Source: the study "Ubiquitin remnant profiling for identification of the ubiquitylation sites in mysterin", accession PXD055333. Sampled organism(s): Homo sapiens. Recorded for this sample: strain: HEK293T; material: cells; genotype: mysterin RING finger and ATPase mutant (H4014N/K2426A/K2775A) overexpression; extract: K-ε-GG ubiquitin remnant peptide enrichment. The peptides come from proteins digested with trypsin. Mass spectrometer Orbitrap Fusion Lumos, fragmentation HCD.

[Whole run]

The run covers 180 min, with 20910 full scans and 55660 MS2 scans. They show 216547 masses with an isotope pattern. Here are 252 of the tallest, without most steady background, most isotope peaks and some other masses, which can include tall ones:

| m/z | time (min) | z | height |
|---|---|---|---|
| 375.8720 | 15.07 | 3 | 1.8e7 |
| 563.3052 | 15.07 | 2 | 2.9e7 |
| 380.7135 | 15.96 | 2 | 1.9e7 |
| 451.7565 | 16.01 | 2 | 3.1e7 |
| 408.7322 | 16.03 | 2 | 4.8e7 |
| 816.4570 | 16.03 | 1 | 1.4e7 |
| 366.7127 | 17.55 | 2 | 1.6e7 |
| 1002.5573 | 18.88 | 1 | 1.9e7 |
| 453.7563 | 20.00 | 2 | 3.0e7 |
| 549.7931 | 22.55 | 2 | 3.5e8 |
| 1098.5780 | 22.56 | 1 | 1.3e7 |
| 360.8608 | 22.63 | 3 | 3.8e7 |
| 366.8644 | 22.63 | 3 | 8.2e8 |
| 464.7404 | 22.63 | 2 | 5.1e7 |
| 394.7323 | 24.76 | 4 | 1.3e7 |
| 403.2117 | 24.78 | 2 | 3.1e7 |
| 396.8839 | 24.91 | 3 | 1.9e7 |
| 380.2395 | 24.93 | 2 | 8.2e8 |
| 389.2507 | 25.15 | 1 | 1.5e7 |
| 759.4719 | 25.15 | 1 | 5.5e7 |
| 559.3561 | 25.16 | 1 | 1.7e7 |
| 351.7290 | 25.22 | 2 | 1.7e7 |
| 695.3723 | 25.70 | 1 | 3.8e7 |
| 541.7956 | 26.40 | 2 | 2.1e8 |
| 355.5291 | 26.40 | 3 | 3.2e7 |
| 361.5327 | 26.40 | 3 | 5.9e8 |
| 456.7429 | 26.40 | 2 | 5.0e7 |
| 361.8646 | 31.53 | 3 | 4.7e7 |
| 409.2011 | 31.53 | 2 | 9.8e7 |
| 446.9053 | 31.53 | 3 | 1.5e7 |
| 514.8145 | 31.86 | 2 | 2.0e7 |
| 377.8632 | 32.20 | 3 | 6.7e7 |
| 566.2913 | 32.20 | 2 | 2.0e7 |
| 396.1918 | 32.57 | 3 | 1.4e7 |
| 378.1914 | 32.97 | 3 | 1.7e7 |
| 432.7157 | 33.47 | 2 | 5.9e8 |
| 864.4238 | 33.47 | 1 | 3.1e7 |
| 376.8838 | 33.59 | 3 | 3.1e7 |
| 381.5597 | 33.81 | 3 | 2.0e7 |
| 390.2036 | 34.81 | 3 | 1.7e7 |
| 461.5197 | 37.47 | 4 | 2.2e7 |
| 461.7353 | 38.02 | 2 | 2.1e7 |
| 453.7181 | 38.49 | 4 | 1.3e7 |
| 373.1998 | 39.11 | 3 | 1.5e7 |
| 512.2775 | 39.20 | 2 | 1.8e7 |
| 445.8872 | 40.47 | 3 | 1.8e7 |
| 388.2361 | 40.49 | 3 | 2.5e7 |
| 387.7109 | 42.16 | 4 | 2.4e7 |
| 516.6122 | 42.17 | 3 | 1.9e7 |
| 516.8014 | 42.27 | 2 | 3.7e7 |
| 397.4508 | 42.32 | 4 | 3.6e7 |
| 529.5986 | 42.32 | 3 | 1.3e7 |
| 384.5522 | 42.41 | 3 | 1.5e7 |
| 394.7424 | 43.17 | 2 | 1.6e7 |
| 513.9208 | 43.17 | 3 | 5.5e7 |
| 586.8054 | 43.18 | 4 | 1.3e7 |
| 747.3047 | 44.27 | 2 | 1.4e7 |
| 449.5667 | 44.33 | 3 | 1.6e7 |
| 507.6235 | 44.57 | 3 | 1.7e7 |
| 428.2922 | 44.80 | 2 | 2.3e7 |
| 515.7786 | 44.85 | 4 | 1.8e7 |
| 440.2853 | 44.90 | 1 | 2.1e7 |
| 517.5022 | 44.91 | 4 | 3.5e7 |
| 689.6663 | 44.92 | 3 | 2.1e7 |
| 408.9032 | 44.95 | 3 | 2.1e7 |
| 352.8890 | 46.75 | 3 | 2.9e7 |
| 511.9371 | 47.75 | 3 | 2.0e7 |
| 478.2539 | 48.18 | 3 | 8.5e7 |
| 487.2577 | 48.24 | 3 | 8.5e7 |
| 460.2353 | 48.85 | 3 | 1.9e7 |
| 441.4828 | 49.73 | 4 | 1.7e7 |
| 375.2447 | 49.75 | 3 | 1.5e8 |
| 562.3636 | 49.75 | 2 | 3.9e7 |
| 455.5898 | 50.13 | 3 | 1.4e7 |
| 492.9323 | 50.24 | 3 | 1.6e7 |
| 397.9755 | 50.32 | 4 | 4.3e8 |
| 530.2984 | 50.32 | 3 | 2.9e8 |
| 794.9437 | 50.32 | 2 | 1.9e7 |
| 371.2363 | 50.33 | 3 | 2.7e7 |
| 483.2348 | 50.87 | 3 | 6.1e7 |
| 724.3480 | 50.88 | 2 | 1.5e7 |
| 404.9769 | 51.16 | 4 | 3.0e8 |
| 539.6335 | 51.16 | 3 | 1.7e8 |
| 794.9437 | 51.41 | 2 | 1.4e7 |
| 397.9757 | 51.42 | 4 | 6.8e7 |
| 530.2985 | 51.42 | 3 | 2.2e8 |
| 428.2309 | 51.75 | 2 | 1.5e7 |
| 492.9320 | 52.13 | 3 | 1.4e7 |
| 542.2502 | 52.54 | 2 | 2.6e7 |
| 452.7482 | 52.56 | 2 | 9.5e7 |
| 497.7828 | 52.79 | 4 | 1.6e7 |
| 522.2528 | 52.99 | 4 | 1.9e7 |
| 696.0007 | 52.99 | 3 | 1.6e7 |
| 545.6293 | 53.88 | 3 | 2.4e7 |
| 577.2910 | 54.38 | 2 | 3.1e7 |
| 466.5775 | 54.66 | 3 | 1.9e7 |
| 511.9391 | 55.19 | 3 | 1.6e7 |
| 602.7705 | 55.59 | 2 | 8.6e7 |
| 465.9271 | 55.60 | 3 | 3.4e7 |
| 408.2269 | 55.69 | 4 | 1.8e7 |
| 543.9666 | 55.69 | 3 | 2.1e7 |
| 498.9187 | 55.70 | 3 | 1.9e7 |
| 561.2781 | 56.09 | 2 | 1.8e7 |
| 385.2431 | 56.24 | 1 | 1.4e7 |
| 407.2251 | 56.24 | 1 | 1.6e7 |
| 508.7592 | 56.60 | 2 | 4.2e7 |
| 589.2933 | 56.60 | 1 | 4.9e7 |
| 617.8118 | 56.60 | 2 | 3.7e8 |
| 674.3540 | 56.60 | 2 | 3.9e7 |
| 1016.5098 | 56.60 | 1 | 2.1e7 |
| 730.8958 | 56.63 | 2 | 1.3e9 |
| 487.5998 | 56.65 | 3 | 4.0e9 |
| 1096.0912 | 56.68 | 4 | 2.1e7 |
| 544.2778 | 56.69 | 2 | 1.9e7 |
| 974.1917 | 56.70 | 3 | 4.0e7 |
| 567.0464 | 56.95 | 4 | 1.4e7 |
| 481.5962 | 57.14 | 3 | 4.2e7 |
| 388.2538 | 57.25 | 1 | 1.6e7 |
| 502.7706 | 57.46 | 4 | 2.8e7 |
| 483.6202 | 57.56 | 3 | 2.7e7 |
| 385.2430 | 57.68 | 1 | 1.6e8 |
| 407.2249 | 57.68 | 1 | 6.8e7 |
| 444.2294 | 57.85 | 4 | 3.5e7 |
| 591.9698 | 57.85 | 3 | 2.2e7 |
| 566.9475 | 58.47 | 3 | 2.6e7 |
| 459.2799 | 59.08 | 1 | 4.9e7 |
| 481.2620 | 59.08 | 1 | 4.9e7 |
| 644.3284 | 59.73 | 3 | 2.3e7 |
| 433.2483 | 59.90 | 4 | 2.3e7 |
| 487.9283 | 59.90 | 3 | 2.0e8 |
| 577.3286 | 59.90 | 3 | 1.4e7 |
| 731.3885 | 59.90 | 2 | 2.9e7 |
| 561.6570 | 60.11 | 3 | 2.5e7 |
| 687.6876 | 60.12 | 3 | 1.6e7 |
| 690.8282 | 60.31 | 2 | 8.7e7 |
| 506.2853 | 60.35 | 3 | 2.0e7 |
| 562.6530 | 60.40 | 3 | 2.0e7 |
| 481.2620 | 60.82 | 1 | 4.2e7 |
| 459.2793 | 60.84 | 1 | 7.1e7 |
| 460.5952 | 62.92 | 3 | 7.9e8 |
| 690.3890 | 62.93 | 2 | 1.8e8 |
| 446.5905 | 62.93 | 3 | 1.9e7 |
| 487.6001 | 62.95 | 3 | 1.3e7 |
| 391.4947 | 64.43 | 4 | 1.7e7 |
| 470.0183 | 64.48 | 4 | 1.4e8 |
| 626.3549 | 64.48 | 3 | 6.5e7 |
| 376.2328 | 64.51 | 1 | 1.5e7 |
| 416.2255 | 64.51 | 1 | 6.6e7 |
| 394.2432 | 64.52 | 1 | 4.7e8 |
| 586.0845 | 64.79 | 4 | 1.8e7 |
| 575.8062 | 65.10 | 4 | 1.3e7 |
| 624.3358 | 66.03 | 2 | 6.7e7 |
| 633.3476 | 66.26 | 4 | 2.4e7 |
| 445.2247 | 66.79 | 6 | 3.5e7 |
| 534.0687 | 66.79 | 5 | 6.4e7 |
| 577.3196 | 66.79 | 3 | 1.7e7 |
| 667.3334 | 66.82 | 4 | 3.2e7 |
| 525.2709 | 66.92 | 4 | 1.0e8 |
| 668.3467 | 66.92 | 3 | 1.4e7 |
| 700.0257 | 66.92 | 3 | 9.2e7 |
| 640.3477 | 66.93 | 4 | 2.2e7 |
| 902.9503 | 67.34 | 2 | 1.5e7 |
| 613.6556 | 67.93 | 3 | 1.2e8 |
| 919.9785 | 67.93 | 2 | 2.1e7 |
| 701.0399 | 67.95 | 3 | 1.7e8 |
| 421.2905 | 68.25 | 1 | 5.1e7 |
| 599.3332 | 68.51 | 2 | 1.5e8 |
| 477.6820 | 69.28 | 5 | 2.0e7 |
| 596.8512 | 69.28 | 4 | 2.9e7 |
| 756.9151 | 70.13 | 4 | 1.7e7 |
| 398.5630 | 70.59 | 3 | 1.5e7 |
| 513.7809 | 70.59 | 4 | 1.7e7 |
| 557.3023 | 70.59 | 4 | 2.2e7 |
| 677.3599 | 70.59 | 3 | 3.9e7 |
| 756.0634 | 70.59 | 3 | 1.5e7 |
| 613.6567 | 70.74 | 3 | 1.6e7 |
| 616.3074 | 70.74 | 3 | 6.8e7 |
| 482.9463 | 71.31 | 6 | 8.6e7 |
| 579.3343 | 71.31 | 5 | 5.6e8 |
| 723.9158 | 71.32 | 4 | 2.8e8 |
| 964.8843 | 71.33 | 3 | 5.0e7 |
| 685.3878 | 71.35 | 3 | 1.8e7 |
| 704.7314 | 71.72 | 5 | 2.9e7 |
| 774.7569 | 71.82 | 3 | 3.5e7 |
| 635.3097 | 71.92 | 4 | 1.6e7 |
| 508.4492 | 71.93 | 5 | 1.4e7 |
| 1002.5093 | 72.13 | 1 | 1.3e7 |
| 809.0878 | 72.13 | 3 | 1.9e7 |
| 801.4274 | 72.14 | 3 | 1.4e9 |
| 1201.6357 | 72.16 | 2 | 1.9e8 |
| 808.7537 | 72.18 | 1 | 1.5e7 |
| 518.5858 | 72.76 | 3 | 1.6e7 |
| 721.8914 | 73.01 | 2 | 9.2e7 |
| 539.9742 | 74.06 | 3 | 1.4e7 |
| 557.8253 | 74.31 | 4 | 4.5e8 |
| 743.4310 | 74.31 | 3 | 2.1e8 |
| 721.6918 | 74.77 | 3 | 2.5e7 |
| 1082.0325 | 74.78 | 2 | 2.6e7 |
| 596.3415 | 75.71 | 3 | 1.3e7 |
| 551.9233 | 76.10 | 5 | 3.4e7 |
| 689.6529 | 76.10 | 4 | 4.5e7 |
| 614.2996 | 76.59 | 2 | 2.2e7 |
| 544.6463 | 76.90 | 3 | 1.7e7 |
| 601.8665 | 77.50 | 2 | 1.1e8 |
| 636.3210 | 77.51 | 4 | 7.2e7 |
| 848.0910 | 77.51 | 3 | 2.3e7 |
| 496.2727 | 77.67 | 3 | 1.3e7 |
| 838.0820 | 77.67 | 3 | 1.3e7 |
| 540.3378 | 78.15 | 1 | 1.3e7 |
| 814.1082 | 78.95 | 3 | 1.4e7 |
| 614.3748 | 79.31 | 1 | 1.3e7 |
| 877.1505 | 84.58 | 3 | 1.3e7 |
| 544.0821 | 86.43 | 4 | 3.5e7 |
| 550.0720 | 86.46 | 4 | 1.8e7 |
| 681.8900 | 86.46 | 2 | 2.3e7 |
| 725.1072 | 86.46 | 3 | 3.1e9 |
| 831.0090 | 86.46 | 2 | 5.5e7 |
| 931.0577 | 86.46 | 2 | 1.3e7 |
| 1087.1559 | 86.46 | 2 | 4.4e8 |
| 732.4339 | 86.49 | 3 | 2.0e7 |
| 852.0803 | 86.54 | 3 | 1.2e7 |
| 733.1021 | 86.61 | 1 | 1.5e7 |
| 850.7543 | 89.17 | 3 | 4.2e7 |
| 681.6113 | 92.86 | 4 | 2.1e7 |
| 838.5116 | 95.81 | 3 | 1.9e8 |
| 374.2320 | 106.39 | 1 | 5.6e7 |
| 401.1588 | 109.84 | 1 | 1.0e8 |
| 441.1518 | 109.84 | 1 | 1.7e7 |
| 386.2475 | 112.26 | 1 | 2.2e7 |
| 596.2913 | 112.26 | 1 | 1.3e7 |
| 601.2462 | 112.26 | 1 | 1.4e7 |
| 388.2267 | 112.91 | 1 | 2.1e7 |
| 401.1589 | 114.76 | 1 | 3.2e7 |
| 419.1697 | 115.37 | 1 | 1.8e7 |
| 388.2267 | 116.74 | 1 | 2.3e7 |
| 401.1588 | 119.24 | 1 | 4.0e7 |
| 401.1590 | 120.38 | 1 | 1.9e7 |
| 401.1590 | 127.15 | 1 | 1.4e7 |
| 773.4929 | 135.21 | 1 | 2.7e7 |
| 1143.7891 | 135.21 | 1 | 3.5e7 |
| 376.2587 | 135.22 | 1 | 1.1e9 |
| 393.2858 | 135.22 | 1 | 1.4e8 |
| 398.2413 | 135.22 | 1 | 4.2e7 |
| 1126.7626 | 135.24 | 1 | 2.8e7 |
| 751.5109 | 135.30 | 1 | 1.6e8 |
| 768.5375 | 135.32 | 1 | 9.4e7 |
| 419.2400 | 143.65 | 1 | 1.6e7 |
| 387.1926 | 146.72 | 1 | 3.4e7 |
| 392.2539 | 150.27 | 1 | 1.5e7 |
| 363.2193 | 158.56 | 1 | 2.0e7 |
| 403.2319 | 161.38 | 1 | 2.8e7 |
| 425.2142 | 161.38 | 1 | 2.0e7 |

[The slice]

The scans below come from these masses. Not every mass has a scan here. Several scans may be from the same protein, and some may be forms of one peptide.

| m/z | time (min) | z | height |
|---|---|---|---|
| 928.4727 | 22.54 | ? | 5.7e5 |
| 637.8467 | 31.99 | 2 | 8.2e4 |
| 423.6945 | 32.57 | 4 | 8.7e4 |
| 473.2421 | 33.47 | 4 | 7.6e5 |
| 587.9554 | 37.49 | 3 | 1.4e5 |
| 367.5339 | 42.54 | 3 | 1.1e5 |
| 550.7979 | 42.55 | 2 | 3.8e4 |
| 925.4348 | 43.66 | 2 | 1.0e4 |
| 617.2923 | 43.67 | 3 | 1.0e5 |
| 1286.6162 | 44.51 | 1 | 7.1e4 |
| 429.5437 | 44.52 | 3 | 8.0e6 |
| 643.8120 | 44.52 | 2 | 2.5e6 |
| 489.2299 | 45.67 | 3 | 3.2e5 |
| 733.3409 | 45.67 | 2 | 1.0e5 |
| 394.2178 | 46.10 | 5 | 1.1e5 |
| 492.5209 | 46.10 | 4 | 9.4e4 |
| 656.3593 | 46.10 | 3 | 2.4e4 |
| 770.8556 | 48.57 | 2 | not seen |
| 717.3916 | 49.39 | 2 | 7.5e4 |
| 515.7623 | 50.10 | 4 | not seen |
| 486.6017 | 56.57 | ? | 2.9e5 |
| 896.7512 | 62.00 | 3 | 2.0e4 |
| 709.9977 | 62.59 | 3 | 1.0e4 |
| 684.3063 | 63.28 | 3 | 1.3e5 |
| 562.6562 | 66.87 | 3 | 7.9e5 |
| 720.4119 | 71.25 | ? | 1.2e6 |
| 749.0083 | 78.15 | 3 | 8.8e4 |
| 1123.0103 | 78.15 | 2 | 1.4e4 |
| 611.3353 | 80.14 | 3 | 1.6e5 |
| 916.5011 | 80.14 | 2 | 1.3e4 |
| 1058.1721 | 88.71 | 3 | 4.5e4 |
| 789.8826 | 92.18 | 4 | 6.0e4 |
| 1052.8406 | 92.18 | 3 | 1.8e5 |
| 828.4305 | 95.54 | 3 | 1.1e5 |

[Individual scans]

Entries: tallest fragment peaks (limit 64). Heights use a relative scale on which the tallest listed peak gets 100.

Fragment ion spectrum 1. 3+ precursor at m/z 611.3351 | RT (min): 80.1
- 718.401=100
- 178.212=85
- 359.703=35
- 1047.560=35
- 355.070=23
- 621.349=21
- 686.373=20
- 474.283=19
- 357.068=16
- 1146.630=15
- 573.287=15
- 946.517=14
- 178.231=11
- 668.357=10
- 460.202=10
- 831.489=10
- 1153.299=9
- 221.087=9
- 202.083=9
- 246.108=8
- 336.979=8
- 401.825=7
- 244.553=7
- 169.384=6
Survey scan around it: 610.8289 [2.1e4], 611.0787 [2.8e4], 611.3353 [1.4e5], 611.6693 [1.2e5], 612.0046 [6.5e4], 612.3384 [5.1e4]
What it could be: {"TGSVDIIVTDLPFGK[+114.0429]R": "very high, 99%"}
Source protein: tRNA (guanine(6)-N(2))-methyltransferase THUMP3 (THUMPD3, Q9BV44)
Peak identities: 246.108 is b3+, 359.703 is y5++, 460.202 is b5+, 474.283 is y3+, 573.287 is b6+, 621.349 is y4+, 668.357 is b7-H2O+, 686.373 is b7+, 718.401 is y5+, 831.489 is y6+, 946.517 is y7+, 1047.560 is y8+, 1146.630 is y9+

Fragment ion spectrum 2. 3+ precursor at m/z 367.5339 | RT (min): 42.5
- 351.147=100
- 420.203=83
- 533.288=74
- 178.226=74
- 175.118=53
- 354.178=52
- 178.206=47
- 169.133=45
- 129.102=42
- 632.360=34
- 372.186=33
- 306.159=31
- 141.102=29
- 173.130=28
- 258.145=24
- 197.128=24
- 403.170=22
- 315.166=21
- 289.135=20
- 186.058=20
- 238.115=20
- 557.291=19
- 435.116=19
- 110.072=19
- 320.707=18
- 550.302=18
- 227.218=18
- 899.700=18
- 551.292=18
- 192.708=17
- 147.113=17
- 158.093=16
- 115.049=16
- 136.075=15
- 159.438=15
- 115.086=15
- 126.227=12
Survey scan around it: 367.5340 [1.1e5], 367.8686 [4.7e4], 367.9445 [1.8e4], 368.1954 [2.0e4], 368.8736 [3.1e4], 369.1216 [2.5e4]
What it could be: {"EK[+114.0429]PVLNMR": "very high, 99%"}
Source protein: Chromatin assembly factor 1 subunit B (CHAF1B, Q13112)
Peak identities: 158.093 is y1-NH3+, 175.118 is y1+, 289.135 is y2-NH3+, 306.159 is y2+, 354.178 is b2-H2O+, 372.186 is b2+, 403.170 is y3-NH3+, 420.203 is y3+, 533.288 is y4+, 550.302 is b4-H2O+, 551.292 is b4-NH3+, 632.360 is y5+

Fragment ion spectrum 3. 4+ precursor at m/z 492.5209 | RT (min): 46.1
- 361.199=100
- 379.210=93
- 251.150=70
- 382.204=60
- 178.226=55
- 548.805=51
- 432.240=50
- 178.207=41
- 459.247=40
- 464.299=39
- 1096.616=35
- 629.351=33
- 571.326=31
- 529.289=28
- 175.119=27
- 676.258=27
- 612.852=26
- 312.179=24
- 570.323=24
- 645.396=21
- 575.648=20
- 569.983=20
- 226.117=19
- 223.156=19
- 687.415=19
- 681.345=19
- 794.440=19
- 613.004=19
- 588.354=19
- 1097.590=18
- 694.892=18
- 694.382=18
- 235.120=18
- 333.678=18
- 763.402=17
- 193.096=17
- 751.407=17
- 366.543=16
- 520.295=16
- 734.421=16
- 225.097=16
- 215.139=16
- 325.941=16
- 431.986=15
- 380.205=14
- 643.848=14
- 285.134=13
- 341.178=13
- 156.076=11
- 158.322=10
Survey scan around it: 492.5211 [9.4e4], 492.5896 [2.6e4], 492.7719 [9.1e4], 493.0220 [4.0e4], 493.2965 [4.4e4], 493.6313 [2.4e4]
What it could be: {"LEHSLYKPQK[+114.0429]GLFHR": "very high, 98%"}
Source protein: BRCA1-A complex subunit Abraxas 1 (ABRAXAS1, Q6UWZ7)
Peak identities: 175.119 is y1+, 215.139 is a2+, 312.179 is y2+, 431.986 is y13++++, 459.247 is y3+, 548.805 is y8++, 575.648 is y13+++, 612.852 is y9++, 629.351 is y5+, 694.382 is y10++, 794.440 is y12++, 1096.616 is y8+

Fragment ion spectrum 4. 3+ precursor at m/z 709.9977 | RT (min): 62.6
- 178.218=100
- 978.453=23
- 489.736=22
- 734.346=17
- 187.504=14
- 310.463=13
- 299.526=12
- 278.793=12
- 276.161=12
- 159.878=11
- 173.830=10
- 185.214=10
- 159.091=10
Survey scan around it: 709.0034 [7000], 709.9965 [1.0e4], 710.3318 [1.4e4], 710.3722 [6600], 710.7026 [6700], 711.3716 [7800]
What it could be: {"NK[+114.0429]YIC[+57.0215]VEEPFDGTNTAR": "low, 60%", "something unlisted": "low, 40%"}
Source protein: Poly(A) RNA polymerase GLD2 (TENT2, Q6PIY7), if the peptide is right
Peak identities: 489.736 is y9++, 734.346 is y7+, 978.453 is y9+

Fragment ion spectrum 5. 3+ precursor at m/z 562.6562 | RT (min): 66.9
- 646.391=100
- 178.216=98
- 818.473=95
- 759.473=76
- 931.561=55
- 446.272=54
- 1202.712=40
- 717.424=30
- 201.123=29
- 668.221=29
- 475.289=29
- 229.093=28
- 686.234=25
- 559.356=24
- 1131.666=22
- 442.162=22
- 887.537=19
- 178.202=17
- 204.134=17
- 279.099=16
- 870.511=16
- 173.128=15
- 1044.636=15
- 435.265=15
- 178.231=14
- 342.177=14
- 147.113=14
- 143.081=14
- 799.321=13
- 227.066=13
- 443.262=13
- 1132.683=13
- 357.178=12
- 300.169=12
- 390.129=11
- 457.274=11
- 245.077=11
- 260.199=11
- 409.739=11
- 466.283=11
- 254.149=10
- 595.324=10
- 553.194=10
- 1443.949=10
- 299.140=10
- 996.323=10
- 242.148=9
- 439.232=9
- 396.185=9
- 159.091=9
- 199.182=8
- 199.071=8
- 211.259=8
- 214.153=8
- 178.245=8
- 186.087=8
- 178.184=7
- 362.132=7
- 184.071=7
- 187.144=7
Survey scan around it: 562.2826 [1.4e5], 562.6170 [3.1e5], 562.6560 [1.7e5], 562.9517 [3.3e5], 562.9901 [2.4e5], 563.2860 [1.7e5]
What it could be: {"AANNIASLLTK[+114.0429]SQIK": "very high, 99%"}
Source protein: tRNA (guanine(6)-N(2))-methyltransferase THUMP3 (THUMPD3, Q9BV44)
Peak identities: 143.081 is b2+, 147.113 is y1+, 260.199 is y2+, 342.177 is internal NNI, 409.739 is y6++, 457.274 is y4-H2O+, 466.283 is y7++, 475.289 is y4+, 717.424 is y5+, 818.473 is y6+, 931.561 is y7+, 1044.636 is y8+, 1131.666 is y9+, 1202.712 is y10+

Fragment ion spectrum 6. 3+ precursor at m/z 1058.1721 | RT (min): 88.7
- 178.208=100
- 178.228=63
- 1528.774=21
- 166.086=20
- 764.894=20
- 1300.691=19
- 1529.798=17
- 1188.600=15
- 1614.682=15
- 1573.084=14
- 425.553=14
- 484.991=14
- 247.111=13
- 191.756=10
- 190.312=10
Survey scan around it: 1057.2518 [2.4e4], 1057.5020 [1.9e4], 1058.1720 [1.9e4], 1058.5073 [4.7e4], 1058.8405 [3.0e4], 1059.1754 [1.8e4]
What it could be: {"VM[+15.9949]YVEGTAVVMGFEDPMLQTDDTPIK[+114.0429]R": "low, 55%", "something unlisted": "low, 45%"}
Source protein: Ubiquitin carboxyl-terminal hydrolase MINDY-3 (MINDY3, Q9H8M7), if the peptide is right
Peak identities: 247.111 is b2+, 764.894 is y12++, 1300.691 is y10+, 1528.774 is y12+

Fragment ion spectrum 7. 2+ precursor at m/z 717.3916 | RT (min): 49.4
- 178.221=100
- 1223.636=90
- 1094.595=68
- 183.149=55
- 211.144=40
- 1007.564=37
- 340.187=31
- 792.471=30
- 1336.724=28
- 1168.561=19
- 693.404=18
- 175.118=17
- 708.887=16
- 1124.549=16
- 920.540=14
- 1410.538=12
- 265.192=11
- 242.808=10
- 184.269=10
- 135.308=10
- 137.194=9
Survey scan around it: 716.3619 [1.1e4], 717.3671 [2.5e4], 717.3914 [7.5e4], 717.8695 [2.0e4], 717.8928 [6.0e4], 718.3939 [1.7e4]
What it could be: {"PLESSQVK[+114.0429]YLR": "very high, 99%"}
Source protein: Protein TFG (TFG, Q92734)
Peak identities: 175.118 is y1+, 183.149 is a2+, 211.144 is b2+, 340.187 is b3+, 693.404 is y4+, 792.471 is y5+, 1007.564 is y7+, 1094.595 is y8+, 1223.636 is y9+, 1336.724 is y10+

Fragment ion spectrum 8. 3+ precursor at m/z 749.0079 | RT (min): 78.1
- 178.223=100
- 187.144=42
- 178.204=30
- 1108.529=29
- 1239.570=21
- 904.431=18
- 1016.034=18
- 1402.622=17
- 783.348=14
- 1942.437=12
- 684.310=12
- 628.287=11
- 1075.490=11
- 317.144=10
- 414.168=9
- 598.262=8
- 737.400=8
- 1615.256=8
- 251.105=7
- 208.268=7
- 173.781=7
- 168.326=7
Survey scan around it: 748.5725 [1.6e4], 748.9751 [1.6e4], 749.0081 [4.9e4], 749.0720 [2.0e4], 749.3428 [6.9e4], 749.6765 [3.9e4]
What it could be: {"TSQLSYYYMGFYIHSC[+57.0215]PK": "high, 90%"}
Source protein: Arginyl-tRNA--protein transferase 1 (ATE1, O95260)
Peak identities: 317.144 is b3+, 414.168 is internal SYY, 628.287 is y5+, 783.348 is y12++, 904.431 is y7+, 1108.529 is y9+, 1239.570 is y10+, 1402.622 is y11+

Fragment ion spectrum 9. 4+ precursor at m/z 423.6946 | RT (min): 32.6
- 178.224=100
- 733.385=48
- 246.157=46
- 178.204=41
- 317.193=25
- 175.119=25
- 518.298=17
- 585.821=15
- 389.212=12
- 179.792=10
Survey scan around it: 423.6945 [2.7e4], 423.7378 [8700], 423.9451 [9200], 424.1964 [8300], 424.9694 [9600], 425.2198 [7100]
What it could be: {"AGEK[+114.0429]HC[+57.0215]FTSNEAAR": "low, 60%", "something unlisted": "low, 40%"}
Source protein: tRNA (guanine(6)-N(2))-methyltransferase THUMP3 (THUMPD3, Q9BV44), if the peptide is right
Peak identities: 175.119 is y1+, 246.157 is y2+, 317.193 is y3+

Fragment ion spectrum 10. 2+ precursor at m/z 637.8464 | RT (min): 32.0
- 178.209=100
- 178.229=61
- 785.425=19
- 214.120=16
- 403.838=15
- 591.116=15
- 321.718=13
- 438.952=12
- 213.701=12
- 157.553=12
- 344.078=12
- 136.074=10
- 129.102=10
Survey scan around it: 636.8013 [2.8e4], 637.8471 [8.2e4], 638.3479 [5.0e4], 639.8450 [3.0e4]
What it could be: {"GGVYLHTSAK[+114.0429]K": "low, 60%", "something unlisted": "low, 40%"}
Source protein: TBC1 domain family member 17 (TBC1D17, Q9HA65), if the peptide is right
Peak identities: 129.102 is y1-H2O+, 136.074 is imm(Y), 214.120 is b3+, 785.425 is y6+

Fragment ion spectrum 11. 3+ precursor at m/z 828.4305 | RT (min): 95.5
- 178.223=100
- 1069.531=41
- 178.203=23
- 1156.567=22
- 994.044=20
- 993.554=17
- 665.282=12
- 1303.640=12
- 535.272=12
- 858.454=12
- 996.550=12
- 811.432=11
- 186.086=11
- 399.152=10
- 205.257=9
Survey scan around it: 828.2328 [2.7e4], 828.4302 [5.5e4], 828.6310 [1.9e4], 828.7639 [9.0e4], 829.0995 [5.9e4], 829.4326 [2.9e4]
What it could be: {"ANPK[+114.0429]IGIGMLAFSPDSYFLATR": "low, 60%", "something unlisted": "low, 40%"}
Source protein: WD repeat-containing protein WRAP73 (WRAP73, Q9P2S5), if the peptide is right
Peak identities: 186.086 is b2+, 535.272 is y9++, 1069.531 is y9+, 1156.567 is y10+, 1303.640 is y11+

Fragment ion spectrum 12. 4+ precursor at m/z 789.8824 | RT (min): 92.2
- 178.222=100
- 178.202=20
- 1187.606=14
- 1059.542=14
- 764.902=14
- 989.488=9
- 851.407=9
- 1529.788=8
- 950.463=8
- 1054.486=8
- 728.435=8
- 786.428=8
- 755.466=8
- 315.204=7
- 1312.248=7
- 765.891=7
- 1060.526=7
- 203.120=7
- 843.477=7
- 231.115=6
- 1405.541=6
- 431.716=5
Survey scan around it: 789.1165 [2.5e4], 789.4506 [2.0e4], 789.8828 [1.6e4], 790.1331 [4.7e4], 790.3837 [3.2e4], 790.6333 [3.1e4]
What it could be: {"VMYVEGTAVVMGFEDPMLQTDDTPIK[+114.0429]R": "high, 90%"}
Source protein: Ubiquitin carboxyl-terminal hydrolase MINDY-3 (MINDY3, Q9H8M7)
Peak identities: 203.120 is a2+, 231.115 is b2+, 728.435 is y5+, 764.902 is y12++, 843.477 is y6+, 851.407 is b8+, 950.463 is b9+, 1054.486 is y17++, 1059.542 is y8+, 1187.606 is y9+

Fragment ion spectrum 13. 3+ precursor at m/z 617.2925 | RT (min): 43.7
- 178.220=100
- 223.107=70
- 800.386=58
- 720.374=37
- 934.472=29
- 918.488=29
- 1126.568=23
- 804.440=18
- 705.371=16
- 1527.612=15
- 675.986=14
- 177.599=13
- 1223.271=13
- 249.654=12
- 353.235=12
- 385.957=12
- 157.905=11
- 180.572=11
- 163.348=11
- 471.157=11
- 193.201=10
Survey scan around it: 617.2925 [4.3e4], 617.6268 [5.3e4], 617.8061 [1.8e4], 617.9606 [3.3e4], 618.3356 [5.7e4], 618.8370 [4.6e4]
What it could be: {"SYC[+57.0215]AEIAHNVSSK[+114.0429]NR": "high, 90%"}
Source protein: Large ribosomal subunit protein eL32 (RPL32, P62910)
Peak identities: 223.107 is a2+, 705.371 is y5+, 720.374 is y12++, 800.386 is y13++, 804.440 is y6+, 918.488 is y7+, 1126.568 is y9+

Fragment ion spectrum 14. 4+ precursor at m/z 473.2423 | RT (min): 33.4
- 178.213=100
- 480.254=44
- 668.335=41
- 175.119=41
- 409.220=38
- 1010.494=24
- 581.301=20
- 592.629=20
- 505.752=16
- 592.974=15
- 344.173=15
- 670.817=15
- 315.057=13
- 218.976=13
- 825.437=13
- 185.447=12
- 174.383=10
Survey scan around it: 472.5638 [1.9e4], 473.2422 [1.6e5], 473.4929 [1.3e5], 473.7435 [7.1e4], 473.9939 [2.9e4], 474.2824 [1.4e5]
What it could be: {"K[+114.0429]VAHSDKPGSTSTASFR": "moderate, 65%", "KVAHSDK[+114.0429]PGSTSTASFR": "very low, 25%"}
Source protein: Vesicle-associated membrane protein-associated protein A (VAPA, Q9P0L0)
Peak identities, taking the likeliest candidate: 175.119 is y1+, 409.220 is y3+, 480.254 is y4+, 505.752 is y10++, 581.301 is y5+, 668.335 is y6+, 670.817 is y13++, 1010.494 is y10+

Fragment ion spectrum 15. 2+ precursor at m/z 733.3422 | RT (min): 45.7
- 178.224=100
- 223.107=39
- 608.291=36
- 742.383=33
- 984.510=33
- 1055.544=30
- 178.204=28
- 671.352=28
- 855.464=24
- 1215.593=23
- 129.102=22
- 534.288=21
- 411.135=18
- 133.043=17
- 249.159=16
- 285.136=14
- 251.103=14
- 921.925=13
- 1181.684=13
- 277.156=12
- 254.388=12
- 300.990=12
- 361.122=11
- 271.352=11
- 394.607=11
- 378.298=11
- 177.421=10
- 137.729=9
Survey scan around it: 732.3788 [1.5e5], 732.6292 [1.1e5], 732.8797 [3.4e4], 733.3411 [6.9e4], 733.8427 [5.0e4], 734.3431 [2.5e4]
Against scan 13, this peptide measures about 384.19 Da lighter. Shifted by that mass, divided by the ion's charge: scan 13's y7+ to 534.288 (y5+ here), y9+ to 742.383 (y7+ here), y13++ to 608.291 (y11++ here).
What it could be: {"SYC[+57.0215]AEIAHNVSSK": "very high, 99%"}
Source protein: Large ribosomal subunit protein eL32 (RPL32, P62910)
Peak identities: 129.102 is y1-H2O+, 133.043 is imm(C(cam)), 223.107 is a2+, 251.103 is b2+, 411.135 is b3+, 534.288 is y5+, 608.291 is y11++, 671.352 is y6+, 742.383 is y7+, 855.464 is y8+, 984.510 is y9+, 1055.544 is y10+, 1215.593 is y11+

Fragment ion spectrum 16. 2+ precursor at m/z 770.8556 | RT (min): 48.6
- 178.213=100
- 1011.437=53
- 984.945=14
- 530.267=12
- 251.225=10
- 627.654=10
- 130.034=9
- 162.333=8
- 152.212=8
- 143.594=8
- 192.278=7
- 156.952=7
What it could be: {"WTK[+114.0429]PSSFSDSER": "low, 60%", "something unlisted": "low, 40%"}
Source protein: LEM domain-containing protein 2 (LEMD2, Q8NC56), if the peptide is right
Peak identities: 530.267 is b3+, 1011.437 is y9+

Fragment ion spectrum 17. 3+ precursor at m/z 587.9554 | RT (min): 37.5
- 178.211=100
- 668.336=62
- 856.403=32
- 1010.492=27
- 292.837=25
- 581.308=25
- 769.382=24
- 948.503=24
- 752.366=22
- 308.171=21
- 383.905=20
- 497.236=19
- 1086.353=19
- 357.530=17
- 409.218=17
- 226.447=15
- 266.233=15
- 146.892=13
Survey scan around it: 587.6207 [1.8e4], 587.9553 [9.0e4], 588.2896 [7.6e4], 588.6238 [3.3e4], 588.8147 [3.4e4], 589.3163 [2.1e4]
What it could be: {"VAHSDK[+114.0429]PGSTSTASFR": "high, 90%"}
Source protein: Vesicle-associated membrane protein-associated protein A (VAPA, Q9P0L0)
Peak identities: 308.171 is b3+, 409.218 is y3+, 497.236 is b9++, 581.308 is y5+, 668.336 is y6+, 752.366 is b6+, 769.382 is y7+, 1010.492 is y10+

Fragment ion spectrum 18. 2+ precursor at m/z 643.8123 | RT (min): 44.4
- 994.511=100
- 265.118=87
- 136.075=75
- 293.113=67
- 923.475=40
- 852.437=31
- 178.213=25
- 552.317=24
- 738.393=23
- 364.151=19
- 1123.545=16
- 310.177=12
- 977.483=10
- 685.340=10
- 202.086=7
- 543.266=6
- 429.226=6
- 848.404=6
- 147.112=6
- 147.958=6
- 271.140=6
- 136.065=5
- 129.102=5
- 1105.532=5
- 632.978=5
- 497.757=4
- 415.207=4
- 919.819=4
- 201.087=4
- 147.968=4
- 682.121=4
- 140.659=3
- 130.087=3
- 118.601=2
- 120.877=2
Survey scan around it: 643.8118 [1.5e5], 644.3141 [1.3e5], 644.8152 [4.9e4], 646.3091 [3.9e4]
What it could be: {"YEAANWK[+114.0429]YK": "very high, 99%"}
Source protein: Proteasome subunit alpha type-6 (PSMA6, P60900)
Peak identities: 129.102 is y1-H2O+, 130.087 is y1-NH3+, 136.075 is imm(Y), 147.112 is y1+, 201.087 is internal EA, 265.118 is a2+, 293.113 is b2+, 310.177 is y2+, 364.151 is b3+, 429.226 is internal WK[+114.0429], 497.757 is y7++, 543.266 is internal NWK[+114.0429], 552.317 is y3+, 738.393 is y4+, 852.437 is y5+, 923.475 is y6+, 977.483 is y7-NH3+, 994.511 is y7+, 1123.545 is y8+

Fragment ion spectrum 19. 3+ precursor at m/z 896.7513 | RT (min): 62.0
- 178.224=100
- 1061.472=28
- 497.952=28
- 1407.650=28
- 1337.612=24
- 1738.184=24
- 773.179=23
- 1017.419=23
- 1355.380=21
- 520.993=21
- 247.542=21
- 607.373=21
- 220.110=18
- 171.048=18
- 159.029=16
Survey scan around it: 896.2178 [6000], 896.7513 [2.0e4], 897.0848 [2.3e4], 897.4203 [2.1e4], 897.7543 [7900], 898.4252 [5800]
What it could be: {"VNDNK[+114.0429]EPEQIAFQDEDEAQLNK": "low, 60%", "something unlisted": "low, 40%"}
Source protein: Chromatin assembly factor 1 subunit B (CHAF1B, Q13112), if the peptide is right
Peak identities: 1061.472 is y9+, 1407.650 is y12+

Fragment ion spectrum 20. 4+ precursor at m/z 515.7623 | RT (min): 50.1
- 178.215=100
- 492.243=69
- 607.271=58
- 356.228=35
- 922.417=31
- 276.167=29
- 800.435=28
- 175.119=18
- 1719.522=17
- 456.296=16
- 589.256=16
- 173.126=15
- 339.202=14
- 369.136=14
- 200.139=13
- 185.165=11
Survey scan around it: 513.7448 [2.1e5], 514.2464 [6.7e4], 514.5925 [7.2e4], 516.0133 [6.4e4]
What it could be: {"KINPENSK[+114.0429]LSDLDSETR": "moderate, 75%", "K[+114.0429]INPENSKLSDLDSETR": "very low, 10%"}
Source protein: Nuclear migration protein nudC (NUDC, Q9Y266)
Peak identities, taking the likeliest candidate: 175.119 is y1+, 276.167 is y2+, 339.202 is b3-NH3+, 356.228 is b3+, 492.243 is y4+, 589.256 is y5-H2O+, 607.271 is y5+, 922.417 is y8+

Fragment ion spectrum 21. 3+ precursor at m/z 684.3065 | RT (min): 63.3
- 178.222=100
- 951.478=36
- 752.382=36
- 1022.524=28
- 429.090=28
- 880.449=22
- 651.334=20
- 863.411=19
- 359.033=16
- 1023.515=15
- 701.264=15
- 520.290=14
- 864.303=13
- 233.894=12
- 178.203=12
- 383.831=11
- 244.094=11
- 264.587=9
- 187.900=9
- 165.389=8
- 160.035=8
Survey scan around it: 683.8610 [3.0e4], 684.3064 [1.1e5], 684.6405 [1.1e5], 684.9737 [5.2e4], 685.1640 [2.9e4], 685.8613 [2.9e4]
What it could be: {"QDVESC[+57.0215]YFAAQTMK[+114.0429]MK": "high, 90%"}
Source protein: Transportin-3 (TNPO3, Q9Y5L0)
Peak identities: 244.094 is b2+, 520.290 is y3+, 651.334 is y4+, 701.264 is b6-H2O+, 752.382 is y5+, 863.411 is y6-NH3+, 880.449 is y6+, 951.478 is y7+, 1022.524 is y8+

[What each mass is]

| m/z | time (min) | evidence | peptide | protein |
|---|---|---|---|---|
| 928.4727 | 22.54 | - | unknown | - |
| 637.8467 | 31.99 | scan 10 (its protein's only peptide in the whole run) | GGVYLHTSAK[+114.0429]K (uncertain) | TBC1D17, if the peptide is right (rests on one peptide) |
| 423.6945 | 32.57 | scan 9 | AGEK[+114.0429]HC[+57.0215]FTSNEAAR (uncertain) | THUMPD3, if the peptide is right |
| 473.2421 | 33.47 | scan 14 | K[+114.0429]VAHSDKPGSTSTASFR (site uncertain) | VAPA |
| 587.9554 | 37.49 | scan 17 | VAHSDK[+114.0429]PGSTSTASFR | VAPA |
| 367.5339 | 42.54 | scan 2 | EK[+114.0429]PVLNMR | CHAF1B |
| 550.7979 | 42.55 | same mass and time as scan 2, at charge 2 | EK[+114.0429]PVLNMR | CHAF1B |
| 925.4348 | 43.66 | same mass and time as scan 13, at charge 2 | SYC[+57.0215]AEIAHNVSSK[+114.0429]NR | RPL32 |
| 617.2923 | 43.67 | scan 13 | SYC[+57.0215]AEIAHNVSSK[+114.0429]NR | RPL32 |
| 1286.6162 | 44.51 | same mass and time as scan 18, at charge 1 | YEAANWK[+114.0429]YK | PSMA6 |
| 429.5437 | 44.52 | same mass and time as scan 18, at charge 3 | YEAANWK[+114.0429]YK | PSMA6 |
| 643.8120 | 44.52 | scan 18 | YEAANWK[+114.0429]YK | PSMA6 |
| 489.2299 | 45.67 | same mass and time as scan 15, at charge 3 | SYC[+57.0215]AEIAHNVSSK | RPL32 |
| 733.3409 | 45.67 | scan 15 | SYC[+57.0215]AEIAHNVSSK | RPL32 |
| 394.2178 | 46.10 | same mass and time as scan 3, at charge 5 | LEHSLYKPQK[+114.0429]GLFHR | ABRAXAS1 |
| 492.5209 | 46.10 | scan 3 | LEHSLYKPQK[+114.0429]GLFHR | ABRAXAS1 |
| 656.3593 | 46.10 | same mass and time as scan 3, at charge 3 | LEHSLYKPQK[+114.0429]GLFHR | ABRAXAS1 |
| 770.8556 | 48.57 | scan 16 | WTK[+114.0429]PSSFSDSER (uncertain) | LEMD2, if the peptide is right |
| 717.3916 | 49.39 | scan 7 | PLESSQVK[+114.0429]YLR | TFG |
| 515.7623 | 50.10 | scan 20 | KINPENSK[+114.0429]LSDLDSETR (site uncertain) | NUDC |
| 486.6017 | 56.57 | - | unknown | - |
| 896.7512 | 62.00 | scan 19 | VNDNK[+114.0429]EPEQIAFQDEDEAQLNK (uncertain) | CHAF1B, if the peptide is right |
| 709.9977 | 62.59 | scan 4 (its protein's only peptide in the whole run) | NK[+114.0429]YIC[+57.0215]VEEPFDGTNTAR (uncertain) | TENT2, if the peptide is right (rests on one peptide) |
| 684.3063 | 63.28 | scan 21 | QDVESC[+57.0215]YFAAQTMK[+114.0429]MK | TNPO3 |
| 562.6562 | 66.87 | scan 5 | AANNIASLLTK[+114.0429]SQIK | THUMPD3 |
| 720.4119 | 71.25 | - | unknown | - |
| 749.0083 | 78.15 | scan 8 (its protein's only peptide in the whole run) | TSQLSYYYMGFYIHSC[+57.0215]PK | ATE1 (rests on one peptide) |
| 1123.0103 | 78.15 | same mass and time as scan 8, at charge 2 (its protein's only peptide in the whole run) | TSQLSYYYMGFYIHSC[+57.0215]PK | ATE1 (rests on one peptide) |
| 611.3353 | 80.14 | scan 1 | TGSVDIIVTDLPFGK[+114.0429]R | THUMPD3 |
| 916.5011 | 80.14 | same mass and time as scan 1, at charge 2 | TGSVDIIVTDLPFGK[+114.0429]R | THUMPD3 |
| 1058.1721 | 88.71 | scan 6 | VM[+15.9949]YVEGTAVVMGFEDPMLQTDDTPIK[+114.0429]R (uncertain) | MINDY3, if the peptide is right |
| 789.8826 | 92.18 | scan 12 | VMYVEGTAVVMGFEDPMLQTDDTPIK[+114.0429]R | MINDY3 |
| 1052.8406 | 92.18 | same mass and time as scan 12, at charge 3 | VMYVEGTAVVMGFEDPMLQTDDTPIK[+114.0429]R | MINDY3 |
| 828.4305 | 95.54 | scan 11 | ANPK[+114.0429]IGIGMLAFSPDSYFLATR (uncertain) | WRAP73, if the peptide is right |

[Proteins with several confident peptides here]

- Scans 1 and 5: 2 peptides of tRNA (guanine(6)-N(2))-methyltransferase THUMP3 (THUMPD3, Q9BV44). These scans cover residues 359-373 and 397-412 of its 507 residues. Scan 9 may belong here too.
- Scans 13 and 15: 2 peptides of Large ribosomal subunit protein eL32 (RPL32, P62910). These scans cover residues 94-108 of its 135 residues.
- Scans 14 and 17: 2 peptides of Vesicle-associated membrane protein-associated protein A (VAPA, Q9P0L0). These scans cover residues 205-221 of its 249 residues.